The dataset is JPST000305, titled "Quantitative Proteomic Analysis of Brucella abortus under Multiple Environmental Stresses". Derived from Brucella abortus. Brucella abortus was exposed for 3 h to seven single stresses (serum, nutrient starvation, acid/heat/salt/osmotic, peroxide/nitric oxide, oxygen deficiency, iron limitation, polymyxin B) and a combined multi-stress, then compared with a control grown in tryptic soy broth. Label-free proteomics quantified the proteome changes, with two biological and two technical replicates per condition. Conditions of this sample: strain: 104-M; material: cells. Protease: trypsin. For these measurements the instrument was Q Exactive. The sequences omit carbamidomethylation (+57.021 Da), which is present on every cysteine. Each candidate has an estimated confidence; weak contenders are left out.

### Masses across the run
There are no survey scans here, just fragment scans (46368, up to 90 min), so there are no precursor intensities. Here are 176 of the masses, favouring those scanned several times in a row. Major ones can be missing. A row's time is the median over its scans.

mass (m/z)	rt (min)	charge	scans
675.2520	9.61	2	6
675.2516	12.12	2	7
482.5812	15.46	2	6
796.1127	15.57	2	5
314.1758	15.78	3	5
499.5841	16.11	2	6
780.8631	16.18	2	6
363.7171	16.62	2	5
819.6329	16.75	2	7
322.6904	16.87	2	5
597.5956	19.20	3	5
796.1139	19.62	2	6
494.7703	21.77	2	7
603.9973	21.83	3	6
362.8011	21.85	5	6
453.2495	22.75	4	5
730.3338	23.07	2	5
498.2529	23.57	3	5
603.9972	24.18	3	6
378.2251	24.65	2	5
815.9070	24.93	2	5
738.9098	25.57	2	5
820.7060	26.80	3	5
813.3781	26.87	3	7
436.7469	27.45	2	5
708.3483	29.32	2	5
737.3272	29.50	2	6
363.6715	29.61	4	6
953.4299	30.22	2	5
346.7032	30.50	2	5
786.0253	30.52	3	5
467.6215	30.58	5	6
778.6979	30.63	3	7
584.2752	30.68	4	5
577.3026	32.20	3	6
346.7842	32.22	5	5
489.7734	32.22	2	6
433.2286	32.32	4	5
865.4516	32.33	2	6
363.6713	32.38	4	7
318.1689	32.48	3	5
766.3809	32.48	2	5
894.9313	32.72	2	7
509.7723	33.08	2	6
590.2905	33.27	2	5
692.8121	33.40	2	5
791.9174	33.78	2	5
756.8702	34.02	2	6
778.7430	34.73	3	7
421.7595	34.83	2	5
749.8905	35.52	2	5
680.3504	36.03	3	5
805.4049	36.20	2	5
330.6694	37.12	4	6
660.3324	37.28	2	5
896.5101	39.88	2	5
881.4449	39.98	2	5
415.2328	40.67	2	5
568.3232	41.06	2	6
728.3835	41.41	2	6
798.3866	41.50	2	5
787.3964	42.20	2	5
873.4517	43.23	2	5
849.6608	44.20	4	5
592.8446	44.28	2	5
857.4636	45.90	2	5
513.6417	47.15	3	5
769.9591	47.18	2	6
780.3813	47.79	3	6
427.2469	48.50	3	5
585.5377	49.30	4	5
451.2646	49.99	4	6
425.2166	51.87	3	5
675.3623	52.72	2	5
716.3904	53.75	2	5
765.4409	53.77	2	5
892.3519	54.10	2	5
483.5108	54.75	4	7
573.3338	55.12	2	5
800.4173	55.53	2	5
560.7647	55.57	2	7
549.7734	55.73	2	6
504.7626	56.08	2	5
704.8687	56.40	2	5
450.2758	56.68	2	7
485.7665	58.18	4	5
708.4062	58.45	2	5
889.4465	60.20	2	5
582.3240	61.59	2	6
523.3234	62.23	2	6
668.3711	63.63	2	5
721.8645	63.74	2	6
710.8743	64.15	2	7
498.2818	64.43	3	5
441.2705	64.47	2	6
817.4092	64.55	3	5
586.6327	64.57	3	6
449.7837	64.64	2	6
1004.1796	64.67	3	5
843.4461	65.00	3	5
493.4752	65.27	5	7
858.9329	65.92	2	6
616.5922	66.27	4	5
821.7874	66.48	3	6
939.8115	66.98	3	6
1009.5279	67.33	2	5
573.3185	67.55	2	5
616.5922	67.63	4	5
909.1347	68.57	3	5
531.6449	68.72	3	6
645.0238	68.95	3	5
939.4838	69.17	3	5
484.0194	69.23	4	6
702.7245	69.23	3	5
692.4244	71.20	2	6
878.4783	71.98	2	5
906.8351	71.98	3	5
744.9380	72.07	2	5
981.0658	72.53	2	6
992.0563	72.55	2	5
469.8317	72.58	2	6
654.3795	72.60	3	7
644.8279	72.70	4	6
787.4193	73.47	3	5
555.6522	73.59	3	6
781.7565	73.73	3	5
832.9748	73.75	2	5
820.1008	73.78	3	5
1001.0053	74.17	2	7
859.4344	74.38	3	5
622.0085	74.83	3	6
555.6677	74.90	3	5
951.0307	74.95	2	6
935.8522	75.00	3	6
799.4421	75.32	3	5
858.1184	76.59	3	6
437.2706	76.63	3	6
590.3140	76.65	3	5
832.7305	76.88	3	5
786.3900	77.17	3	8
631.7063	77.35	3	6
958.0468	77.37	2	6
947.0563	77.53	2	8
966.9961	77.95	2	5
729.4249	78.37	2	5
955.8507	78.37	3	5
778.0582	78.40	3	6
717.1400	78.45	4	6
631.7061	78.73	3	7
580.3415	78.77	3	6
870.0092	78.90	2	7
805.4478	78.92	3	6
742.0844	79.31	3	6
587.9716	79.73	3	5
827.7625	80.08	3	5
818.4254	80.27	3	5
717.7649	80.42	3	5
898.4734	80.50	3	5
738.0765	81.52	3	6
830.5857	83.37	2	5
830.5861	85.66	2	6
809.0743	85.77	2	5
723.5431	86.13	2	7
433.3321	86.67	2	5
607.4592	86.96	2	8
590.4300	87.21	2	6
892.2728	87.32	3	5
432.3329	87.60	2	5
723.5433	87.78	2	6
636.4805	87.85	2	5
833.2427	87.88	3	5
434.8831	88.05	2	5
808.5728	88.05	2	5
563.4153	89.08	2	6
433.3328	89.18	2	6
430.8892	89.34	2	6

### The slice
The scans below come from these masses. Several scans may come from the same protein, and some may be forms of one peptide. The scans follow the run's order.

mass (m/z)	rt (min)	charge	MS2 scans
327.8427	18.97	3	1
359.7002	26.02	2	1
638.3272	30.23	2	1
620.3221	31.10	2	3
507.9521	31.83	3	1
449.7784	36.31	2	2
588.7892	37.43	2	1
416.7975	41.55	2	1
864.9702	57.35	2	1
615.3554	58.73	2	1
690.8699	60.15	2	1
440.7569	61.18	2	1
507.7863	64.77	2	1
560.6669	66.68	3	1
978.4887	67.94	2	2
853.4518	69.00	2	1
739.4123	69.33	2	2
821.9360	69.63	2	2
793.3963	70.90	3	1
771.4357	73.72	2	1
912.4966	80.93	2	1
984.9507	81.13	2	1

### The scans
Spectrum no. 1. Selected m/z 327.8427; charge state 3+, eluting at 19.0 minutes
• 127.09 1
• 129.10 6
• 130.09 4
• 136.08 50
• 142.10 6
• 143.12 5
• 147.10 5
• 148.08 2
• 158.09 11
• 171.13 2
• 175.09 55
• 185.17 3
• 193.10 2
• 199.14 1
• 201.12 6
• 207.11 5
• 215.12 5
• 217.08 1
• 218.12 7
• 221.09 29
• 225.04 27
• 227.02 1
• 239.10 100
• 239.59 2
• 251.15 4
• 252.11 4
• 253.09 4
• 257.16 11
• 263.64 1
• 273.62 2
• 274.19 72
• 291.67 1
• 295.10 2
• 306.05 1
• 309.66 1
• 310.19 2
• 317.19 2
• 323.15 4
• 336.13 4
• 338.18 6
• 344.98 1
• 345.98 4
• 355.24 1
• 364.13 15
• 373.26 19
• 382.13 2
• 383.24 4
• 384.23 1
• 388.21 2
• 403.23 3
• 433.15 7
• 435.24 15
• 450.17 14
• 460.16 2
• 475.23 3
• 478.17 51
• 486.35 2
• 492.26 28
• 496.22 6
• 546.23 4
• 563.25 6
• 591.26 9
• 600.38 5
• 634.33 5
Matched peaks:
274.19	y2 +VR
373.26	y3 +V
486.35	y4 +L
600.38	y5 +N
382.13	b3 +EDH
158.09	y1-NH3
257.16	y2-NH3
364.13	b3-H2O
478.17	b4-H2O
239.59	b4-H2O 2+
591.26	b5-H2O
217.08	a2
Putative peptide: EDHNLVVR
Assignment confidence: 99%
Next best: none
Source protein: UPF0303 protein BruAb1_1406 (BruAb1_1406, Q57C98)

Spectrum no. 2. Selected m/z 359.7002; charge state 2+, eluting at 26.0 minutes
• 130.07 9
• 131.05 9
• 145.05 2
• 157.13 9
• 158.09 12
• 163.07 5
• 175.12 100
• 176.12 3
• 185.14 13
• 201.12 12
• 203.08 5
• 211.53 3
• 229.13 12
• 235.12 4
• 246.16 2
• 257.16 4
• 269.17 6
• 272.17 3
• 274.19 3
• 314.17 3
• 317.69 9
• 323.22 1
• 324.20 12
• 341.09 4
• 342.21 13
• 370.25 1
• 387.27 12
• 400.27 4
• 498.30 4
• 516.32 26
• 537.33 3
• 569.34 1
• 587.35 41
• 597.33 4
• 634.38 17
Matched peaks:
516.32	y5
587.35	y6 +A
203.08	b2 +MA
Putative peptide: MAAANLK
Assignment confidence: 85%
Next best: none
Source protein: AsmA domain-containing protein (BruAb1_1403, Q57CA1)

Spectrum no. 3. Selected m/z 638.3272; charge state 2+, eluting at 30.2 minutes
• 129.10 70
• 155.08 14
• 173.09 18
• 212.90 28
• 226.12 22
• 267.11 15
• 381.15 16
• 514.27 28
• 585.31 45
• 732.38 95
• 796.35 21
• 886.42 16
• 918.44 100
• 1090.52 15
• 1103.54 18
Matched peaks:
514.27	y5
585.31	y6 +A
732.38	y7 +F
173.09	b2 +AT
155.08	b2-H2O
226.12	int. APG
Putative peptide: ATGQSVFAPGNAR
Assignment confidence: 90%
Next best: none
Source protein: AsmA domain-containing protein (BruAb1_1403, Q57CA1)

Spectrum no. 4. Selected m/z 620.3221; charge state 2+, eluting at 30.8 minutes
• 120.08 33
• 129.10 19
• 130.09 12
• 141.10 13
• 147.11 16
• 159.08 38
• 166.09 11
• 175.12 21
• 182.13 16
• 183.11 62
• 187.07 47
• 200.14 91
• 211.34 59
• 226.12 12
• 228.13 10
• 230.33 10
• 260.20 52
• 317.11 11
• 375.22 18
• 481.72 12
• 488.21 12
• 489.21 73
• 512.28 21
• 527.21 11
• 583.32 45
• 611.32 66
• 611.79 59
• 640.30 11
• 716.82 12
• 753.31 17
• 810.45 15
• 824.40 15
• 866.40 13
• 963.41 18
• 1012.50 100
Matched peaks:
147.11	y1 +K
260.20	y2 +L
375.22	y3 +D
512.28	y4 +H
583.32	y5 +A
810.45	y7 +NI
1012.50	y9 +SD
228.13	b2 +QV
129.10	y1-H2O
130.09	y1-NH3
527.21	b5-NH3
640.30	b6-NH3
963.41	b9-NH3
481.72	b9-H2O 2+
200.14	a2
611.32	p-H2O 2+
317.11	int. SDN
Putative peptide: QVSDNIAHDLK
Assignment confidence: 99%
Next best: none
Source protein: histidine kinase (BruAb1_0632, Q57EC7)

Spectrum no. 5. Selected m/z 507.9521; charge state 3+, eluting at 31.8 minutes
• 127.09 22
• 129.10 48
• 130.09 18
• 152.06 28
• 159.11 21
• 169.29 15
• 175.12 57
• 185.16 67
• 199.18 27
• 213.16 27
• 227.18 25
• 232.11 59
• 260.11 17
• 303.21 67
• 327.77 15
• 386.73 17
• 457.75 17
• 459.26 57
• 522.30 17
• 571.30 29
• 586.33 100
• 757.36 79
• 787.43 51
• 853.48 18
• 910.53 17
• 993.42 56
Matched peaks:
175.12	y1 +R
303.21	y2 +K
586.33	y5 +PAD
213.16	b2 +IV
185.16	a2
Putative peptide: IVVADNGPGIPADKR
Assignment confidence: 90%
Next best: none
Source protein: histidine kinase (BruAb1_0632, Q57EC7)

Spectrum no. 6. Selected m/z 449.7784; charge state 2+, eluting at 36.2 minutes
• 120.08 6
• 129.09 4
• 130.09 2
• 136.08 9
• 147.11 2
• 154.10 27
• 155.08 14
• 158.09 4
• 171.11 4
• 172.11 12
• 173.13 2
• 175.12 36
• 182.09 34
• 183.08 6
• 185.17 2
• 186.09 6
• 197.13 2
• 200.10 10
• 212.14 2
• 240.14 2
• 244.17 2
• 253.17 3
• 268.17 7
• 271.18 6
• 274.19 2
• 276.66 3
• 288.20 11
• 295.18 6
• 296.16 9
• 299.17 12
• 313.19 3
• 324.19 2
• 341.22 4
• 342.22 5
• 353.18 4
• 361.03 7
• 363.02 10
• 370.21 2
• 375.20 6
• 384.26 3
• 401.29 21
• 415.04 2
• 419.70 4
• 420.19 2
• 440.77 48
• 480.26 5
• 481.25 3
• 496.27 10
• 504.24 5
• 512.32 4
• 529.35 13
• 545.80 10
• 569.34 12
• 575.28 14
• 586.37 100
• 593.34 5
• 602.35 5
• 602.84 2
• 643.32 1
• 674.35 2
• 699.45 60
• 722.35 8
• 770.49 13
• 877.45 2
Matched peaks:
175.12	y1 +R
288.20	y2 +I
401.29	y3 +I
529.35	y4 +Q
586.37	y5 +G
699.45	y6 +I
770.49	y7 +A
200.10	b2 +QA
313.19	b3 +I
370.21	b4 +G
158.09	y1-NH3
271.18	y2-NH3
384.26	y3-NH3
512.32	y4-NH3
569.34	y5-NH3
182.09	b2-H2O
295.18	b3-H2O
296.16	b3-NH3
353.18	b4-NH3
480.26	b5-H2O
593.34	b6-H2O
172.11	a2
440.77	p-H2O 2+
171.11	int. IG
186.09	int. GQ
299.17	int. IGQ
Putative peptide: QAIGQIIR
Assignment confidence: 99%
Next best: none
Source protein: UPF0303 protein BruAb1_1406 (BruAb1_1406, Q57C98)

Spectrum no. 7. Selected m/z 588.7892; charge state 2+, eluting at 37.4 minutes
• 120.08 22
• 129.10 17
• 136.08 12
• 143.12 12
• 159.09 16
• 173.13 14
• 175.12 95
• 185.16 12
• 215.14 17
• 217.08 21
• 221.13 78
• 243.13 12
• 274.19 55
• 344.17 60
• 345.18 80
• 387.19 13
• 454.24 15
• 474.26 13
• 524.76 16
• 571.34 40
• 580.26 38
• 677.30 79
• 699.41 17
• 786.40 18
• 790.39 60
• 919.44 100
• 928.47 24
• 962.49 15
Matched peaks:
175.12	y1 +R
274.19	y2 +V
677.30	y5 +CQD
790.39	y6 +I
919.44	y7 +E
387.19	b4
215.14	int. IE-CO
243.13	int. IE
Putative peptide: SGIEICQDVR
Assignment confidence: 99%
Next best: none
Source protein: Flagellar transcriptional regulator FtcR (BruAb2_0748, Q577N4)

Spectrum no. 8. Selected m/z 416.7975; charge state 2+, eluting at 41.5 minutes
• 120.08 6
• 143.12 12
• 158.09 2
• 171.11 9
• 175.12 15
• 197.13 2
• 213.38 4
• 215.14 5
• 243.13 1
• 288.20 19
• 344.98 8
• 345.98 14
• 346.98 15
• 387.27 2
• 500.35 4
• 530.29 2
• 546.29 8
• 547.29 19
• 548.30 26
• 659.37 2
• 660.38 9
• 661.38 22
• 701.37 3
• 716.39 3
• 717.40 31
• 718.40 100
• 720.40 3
Matched peaks: no ion series assigned
Putative peptide: none found

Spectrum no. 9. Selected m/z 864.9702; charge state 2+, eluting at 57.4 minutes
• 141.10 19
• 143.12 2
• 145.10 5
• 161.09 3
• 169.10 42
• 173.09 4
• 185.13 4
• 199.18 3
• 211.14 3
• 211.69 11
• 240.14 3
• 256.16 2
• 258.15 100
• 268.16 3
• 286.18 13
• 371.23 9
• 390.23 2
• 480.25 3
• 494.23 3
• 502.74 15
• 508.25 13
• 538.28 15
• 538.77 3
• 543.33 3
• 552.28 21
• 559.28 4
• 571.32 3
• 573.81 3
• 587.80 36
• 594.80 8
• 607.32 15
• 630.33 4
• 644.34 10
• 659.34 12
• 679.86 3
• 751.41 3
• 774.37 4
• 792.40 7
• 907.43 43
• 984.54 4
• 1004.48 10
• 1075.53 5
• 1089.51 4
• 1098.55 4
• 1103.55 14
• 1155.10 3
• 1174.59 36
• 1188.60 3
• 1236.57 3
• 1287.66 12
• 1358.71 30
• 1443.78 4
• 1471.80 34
Matched peaks:
161.09	y2 +AA
258.15	y3 +P
371.23	y4 +L
508.25	b5
607.32	b6 +V
792.40	b8 +GQ
907.43	b9 +D
1004.48	b10 +P
502.74	b10 2+
1103.55	b11 +V
552.28	b11 2+
1174.59	b12 +A
587.80	b12 2+
1287.66	b13 +L
644.34	b13 2+
1358.71	b14 +A
679.86	b14 2+
1471.80	b15 +L
240.14	y3-H2O
494.23	b10-NH3 2+
143.12	a2
480.25	a5
141.10	int. PA-CO
169.10	int. PA
185.13	int. AL
211.14	int. LP
256.16	int. ALA
268.16	int. PVA
Putative peptide: AVAEHVGQDPVALALPAA
Assignment confidence: 99%
Next best: none
Source protein: UPF0303 protein BruAb1_1406 (BruAb1_1406, Q57C98)

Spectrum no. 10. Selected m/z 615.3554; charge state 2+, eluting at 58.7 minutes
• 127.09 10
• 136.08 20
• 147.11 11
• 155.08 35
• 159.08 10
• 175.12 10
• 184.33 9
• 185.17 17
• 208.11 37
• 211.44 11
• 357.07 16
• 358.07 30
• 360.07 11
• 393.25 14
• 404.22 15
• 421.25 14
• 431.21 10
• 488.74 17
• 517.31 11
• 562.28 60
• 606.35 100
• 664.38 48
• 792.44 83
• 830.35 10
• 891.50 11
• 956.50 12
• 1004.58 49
Matched peaks:
175.12	y1 +R
404.22	y3 +TQ
517.31	y4 +L
664.38	y5 +F
792.44	y6 +Q
891.50	y7 +V
1004.58	y8 +L
208.11	b2-H2O
421.25	b4-NH3
606.35	p-H2O 2+
Putative peptide: QPLVQFLTQR
Assignment confidence: 99%
Next best: none
Source protein: AsmA domain-containing protein (BruAb1_1403, Q57CA1)

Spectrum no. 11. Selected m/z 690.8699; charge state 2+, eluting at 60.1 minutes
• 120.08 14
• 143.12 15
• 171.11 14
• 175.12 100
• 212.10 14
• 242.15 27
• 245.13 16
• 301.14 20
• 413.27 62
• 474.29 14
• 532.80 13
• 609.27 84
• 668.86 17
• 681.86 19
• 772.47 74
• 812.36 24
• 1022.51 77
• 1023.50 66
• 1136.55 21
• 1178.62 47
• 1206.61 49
Matched peaks: no ion series assigned
Putative peptide: no peptide assigned

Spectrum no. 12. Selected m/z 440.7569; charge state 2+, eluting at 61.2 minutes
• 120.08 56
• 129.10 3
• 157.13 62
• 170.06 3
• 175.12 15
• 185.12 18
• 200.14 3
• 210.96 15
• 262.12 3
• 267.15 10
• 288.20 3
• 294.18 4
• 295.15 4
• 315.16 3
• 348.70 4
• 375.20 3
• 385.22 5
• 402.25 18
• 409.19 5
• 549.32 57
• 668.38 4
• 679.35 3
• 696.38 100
Matched peaks:
175.12	y1 +R
288.20	y2 +L
402.25	y3 +N
549.32	y4 +F
696.38	y5 +F
348.70	y5 2+
385.22	y3-NH3
679.35	y5-NH3
157.13	a2
262.12	int. FN
267.15	int. FF-CO
295.15	int. FF
375.20	int. FNL
409.19	int. FFN
120.08	Imm-F
Putative peptide: ALFFNLR
Assignment confidence: 99%
Next best: none
Source protein: RNA polymerase sigma-70 factor family protein (BruAb1_1748, Q57BB8)

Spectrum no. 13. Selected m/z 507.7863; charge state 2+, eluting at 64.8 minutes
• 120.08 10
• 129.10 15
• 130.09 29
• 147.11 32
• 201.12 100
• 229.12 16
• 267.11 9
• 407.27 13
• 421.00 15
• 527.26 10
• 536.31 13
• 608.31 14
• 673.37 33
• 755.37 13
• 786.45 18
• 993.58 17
Matched peaks:
147.11	y1 +K
407.27	y3 +FL
536.31	y4 +E
673.37	y5 +H
786.45	y6 +L
229.12	b2 +DL
608.31	b5 +LHE
755.37	b6 +F
129.10	y1-H2O
130.09	y1-NH3
201.12	a2
267.11	int. HE
527.26	int. LHEF
120.08	Imm-F
Putative peptide: DLLHEFLK
Assignment confidence: 99%
Next best: none
Source protein: Flagellar transcriptional regulator FtcR (BruAb2_0748, Q577N4)

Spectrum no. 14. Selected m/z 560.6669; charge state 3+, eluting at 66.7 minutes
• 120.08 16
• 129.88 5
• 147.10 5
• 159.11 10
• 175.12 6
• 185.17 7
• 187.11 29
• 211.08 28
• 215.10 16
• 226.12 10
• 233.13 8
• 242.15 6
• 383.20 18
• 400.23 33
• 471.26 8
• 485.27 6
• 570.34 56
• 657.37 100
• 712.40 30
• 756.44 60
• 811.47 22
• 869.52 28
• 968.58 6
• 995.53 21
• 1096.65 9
Matched peaks:
175.12	y1 +R
400.23	y3 +PQ
570.34	y5 +GL
657.37	y6 +S
756.44	y7 +V
869.52	y8 +I
968.58	y9 +V
1096.65	y11 +GA
187.11	b2 +VS
471.26	b6
712.40	b9 +IGA
811.47	b10 +V
383.20	y3-NH3
226.12	b3-H2O
159.11	a2
242.15	int. IGA
Putative peptide: VSGAGVIGAVIVSGLPQR
Assignment confidence: 99%
Next best: none
Source protein: UPF0303 protein BruAb1_1406 (BruAb1_1406, Q57C98)

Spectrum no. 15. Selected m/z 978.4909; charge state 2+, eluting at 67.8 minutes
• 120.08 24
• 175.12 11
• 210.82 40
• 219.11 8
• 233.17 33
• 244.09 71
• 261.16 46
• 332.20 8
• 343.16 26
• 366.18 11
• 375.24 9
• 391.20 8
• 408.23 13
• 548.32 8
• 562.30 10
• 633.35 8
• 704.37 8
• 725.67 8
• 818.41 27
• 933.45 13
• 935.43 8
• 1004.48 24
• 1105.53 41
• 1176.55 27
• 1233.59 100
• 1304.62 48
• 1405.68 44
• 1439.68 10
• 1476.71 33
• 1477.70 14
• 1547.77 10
Matched peaks:
175.12	y1 +R
704.37	y5
818.41	y6 +N
933.45	y7 +D
1004.48	y8 +A
1105.53	y9 +T
1233.59	y11 +GA
1304.62	y12 +A
1405.68	y13 +T
1476.71	y14 +A
1547.77	y15 +A
261.16	b2 +LF
408.23	b3 +F
633.35	b6-H2O
233.17	a2
219.11	int. FA
366.18	int. FFA
391.20	int. FAAT
120.08	Imm-F
Putative peptide: LFFAATAGATADNTEWLR picked at isotope +1
Assignment confidence: 99%
Next best: none
Source protein: UPF0303 protein BruAb1_1406 (BruAb1_1406, Q57C98)

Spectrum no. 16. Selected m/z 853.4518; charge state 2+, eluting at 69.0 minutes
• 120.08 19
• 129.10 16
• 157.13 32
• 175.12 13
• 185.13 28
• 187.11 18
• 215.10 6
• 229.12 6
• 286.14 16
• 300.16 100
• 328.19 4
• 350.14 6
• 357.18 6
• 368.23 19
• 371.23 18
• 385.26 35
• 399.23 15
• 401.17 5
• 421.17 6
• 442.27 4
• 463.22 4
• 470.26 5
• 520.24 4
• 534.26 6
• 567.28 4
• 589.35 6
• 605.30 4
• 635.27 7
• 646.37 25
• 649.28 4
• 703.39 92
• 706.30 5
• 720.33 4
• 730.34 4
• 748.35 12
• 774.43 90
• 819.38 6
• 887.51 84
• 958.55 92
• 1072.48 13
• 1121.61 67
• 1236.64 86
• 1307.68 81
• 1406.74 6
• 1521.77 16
Matched peaks:
175.12	y1 +R
385.26	y3 +PI
589.35	y5 +GF
646.37	y6 +G
703.39	y7 +G
774.43	y8 +A
887.51	y9 +L
958.55	y10 +A
1121.61	y11 +Y
1236.64	y12 +D
1307.68	y13 +A
1406.74	y14 +V
1521.77	y15 +D
185.13	b2 +AL
300.16	b3 +D
399.23	b4 +V
470.26	b5 +A
748.35	b7 +DY
819.38	b8 +A
368.23	y3-NH3
567.28	b6-H2O
730.34	b7-H2O
157.13	a2
371.23	a4
442.27	a5
187.11	int. DV-CO
215.10	int. DV
229.12	int. LD
286.14	int. DVA
350.14	int. ADY
401.17	int. DVAD
463.22	int. DYAL
120.08	Imm-F
Putative peptide: ALDVADYALAGGGFPIR
Assignment confidence: 99%
Next best: none
Source protein: UPF0303 protein BruAb1_1406 (BruAb1_1406, Q57C98)

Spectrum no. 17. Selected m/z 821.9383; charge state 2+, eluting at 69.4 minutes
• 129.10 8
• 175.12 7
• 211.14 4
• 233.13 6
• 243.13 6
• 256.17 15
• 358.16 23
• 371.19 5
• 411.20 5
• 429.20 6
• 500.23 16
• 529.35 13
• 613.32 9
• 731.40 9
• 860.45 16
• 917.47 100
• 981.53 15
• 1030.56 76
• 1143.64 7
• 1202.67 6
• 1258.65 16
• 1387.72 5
Matched peaks:
175.12	y1 +R
529.35	y4 +QLI
731.40	y6 +SD
860.45	y7 +E
917.47	y8 +G
1030.56	y9 +I
1143.64	y10 +I
1258.65	y11 +D
1387.72	y12 +E
256.17	b3 +AAL
500.23	b5 +ED
613.32	b6 +I
243.13	int. LE
358.16	int. LED
429.20	int. ALED
Putative peptide: AALEDIIGESDQLIR
Assignment confidence: 99%
Next best: none
Source protein: histidine kinase (BruAb1_0632, Q57EC7)

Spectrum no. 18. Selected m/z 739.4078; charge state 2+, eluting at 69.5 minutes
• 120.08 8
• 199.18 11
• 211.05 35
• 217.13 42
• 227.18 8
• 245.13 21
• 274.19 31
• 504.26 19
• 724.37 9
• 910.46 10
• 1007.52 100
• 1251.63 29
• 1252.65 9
Matched peaks:
274.19	y2 +VR
724.37	y6
910.46	y8 +SV
1007.52	y9 +P
504.26	y9 2+
1251.63	y11 +PF
227.18	b2 +LL
199.18	a2
217.13	int. PF-CO
245.13	int. PF
120.08	Imm-F
Putative peptide: LLPFPSVTFSDVR
Assignment confidence: 90%
Next best: none
Source protein: AsmA domain-containing protein (BruAb1_1403, Q57CA1)

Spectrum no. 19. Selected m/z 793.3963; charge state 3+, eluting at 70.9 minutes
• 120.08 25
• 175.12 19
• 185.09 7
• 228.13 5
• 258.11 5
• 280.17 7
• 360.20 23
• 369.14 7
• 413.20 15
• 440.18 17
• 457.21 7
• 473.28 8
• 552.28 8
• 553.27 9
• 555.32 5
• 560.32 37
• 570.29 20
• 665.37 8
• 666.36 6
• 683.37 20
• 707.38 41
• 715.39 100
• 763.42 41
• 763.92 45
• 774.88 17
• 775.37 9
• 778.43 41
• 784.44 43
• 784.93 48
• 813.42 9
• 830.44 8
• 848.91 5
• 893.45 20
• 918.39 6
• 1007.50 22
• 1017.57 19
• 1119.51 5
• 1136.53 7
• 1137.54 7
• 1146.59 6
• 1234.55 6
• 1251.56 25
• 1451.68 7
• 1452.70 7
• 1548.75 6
Matched peaks:
175.12	y1 +R
360.20	y3 +GQ
473.28	y4 +L
560.32	y5 +S
707.38	y6 +F
778.43	y7 +A
893.45	y8 +D
1007.50	y9 +N
1136.53	y10 +E
1251.56	y11 +D
1451.68	y13 +SL
1548.75	y14 +P
774.88	y14 2+
258.11	b2 +QE
457.21	b4 +QA
570.29	b5 +L
683.37	b6 +I
830.44	b7 +F
1119.51	y10-NH3
1234.55	y11-NH3
369.14	b3-NH3
440.18	b4-NH3
552.28	b5-H2O
553.27	b5-NH3
665.37	b6-H2O
666.36	b6-NH3
813.42	b7-NH3
185.09	int. PS
413.20	int. PSLD
120.08	Imm-F
1137.54	y10 isotope
Putative peptide: QEQALIFPSLDENDAFSLGQR
Assignment confidence: 99%
Next best: none
Source protein: UPF0303 protein BruAb1_1406 (BruAb1_1406, Q57C98)

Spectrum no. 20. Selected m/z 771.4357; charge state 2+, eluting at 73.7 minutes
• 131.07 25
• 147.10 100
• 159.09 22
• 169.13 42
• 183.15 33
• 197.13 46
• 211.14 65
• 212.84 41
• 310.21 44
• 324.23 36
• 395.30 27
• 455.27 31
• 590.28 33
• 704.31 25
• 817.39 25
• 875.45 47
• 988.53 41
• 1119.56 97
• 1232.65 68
Matched peaks:
590.28	y6
875.45	y9 +TAI
988.53	y10 +L
1119.56	y11 +M
1232.65	y12 +I
197.13	b2 +VP
310.21	b3 +I
169.13	a2
183.15	int. PI-CO
211.14	int. PI
324.23	int. PII
455.27	int. PIIM
Putative peptide: VPIIMLTAIADAADK
Assignment confidence: 90%
Next best: none
Source protein: Flagellar transcriptional regulator FtcR (BruAb2_0748, Q577N4)

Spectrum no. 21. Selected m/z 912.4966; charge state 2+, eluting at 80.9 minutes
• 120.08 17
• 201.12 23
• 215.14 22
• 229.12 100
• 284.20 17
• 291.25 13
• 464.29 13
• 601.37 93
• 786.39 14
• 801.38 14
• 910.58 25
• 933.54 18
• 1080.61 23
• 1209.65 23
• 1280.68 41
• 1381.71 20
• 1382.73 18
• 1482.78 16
Matched peaks:
464.29	y4
933.54	y8
1080.61	y9 +F
1209.65	y10 +E
1280.68	y11 +A
1482.78	y13 +TT
229.12	b2 +VE
201.12	a2
215.14	int. LT
120.08	Imm-F
Putative peptide: VELTTAEFNLLEAFVK
Assignment confidence: 90%
Next best: none
Source protein: Flagellar transcriptional regulator FtcR (BruAb2_0748, Q577N4)

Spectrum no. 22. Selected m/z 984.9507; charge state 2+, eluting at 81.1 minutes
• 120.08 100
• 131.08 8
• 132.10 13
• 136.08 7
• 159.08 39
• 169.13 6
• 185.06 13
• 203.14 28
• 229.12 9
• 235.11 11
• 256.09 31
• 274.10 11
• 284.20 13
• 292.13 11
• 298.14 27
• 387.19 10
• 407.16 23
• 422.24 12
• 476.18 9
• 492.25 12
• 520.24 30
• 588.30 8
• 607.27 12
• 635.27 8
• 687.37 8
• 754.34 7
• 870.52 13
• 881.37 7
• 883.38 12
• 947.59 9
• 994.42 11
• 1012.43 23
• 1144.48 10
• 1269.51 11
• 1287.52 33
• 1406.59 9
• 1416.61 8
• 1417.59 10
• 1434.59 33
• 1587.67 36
Matched peaks: no ion series assigned
Putative peptide: no peptide assigned

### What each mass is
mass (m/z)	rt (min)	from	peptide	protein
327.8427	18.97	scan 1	EDHNLVVR	BruAb1_1406
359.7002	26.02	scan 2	MAAANLK	AsmA domain-containing protein (Q57CA1)
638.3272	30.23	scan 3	ATGQSVFAPGNAR	AsmA domain-containing protein (Q57CA1)
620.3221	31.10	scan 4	QVSDNIAHDLK	histidine kinase (Q57EC7)
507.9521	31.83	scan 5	IVVADNGPGIPADKR	histidine kinase (Q57EC7)
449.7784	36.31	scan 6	QAIGQIIR	BruAb1_1406
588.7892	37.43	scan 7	SGIEICQDVR	Flagellar transcriptional regulator FtcR (Q577N4)
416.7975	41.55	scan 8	no label	-
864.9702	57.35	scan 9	AVAEHVGQDPVALALPAA	BruAb1_1406
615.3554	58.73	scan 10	QPLVQFLTQR	AsmA domain-containing protein (Q57CA1)
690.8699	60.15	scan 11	no label	-
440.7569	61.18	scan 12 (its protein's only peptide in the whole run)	ALFFNLR	RNA polymerase sigma-70 factor family protein (Q57BB8) (rests on one peptide)
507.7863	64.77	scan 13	DLLHEFLK	Flagellar transcriptional regulator FtcR (Q577N4)
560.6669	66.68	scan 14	VSGAGVIGAVIVSGLPQR	BruAb1_1406
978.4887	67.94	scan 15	LFFAATAGATADNTEWLR picked at isotope +1	BruAb1_1406
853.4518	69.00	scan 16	ALDVADYALAGGGFPIR	BruAb1_1406
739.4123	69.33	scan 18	LLPFPSVTFSDVR	AsmA domain-containing protein (Q57CA1)
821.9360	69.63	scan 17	AALEDIIGESDQLIR	histidine kinase (Q57EC7)
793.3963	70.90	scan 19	QEQALIFPSLDENDAFSLGQR	BruAb1_1406
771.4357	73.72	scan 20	VPIIMLTAIADAADK	Flagellar transcriptional regulator FtcR (Q577N4)
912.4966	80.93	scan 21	VELTTAEFNLLEAFVK	Flagellar transcriptional regulator FtcR (Q577N4)
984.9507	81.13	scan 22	no label	-

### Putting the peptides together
- Scans 1, 6, 9, 14, 15, 16 and 19: 7 peptides of UPF0303 protein BruAb1_1406 (BruAb1_1406, Q57C98). These scans cover residues 9-37, 60-77 and 109-169 of its 169 residues.
- Scans 2, 3, 10 and 18: 4 peptides of AsmA domain-containing protein (BruAb1_1403, Q57CA1). These scans cover residues 57-69, 1067-1079, 1091-1097 and 1156-1165 of its 1247 residues.
- Scans 4, 5 and 17: 3 peptides of histidine kinase (BruAb1_0632, Q57EC7). These scans cover residues 243-253, 278-292 and 393-407 of its 467 residues.
- Scans 7, 13, 20 and 21: 4 peptides of Flagellar transcriptional regulator FtcR (BruAb2_0748, Q577N4). These scans cover residues 18-25, 62-71, 76-90 and 158-173 of its 238 residues.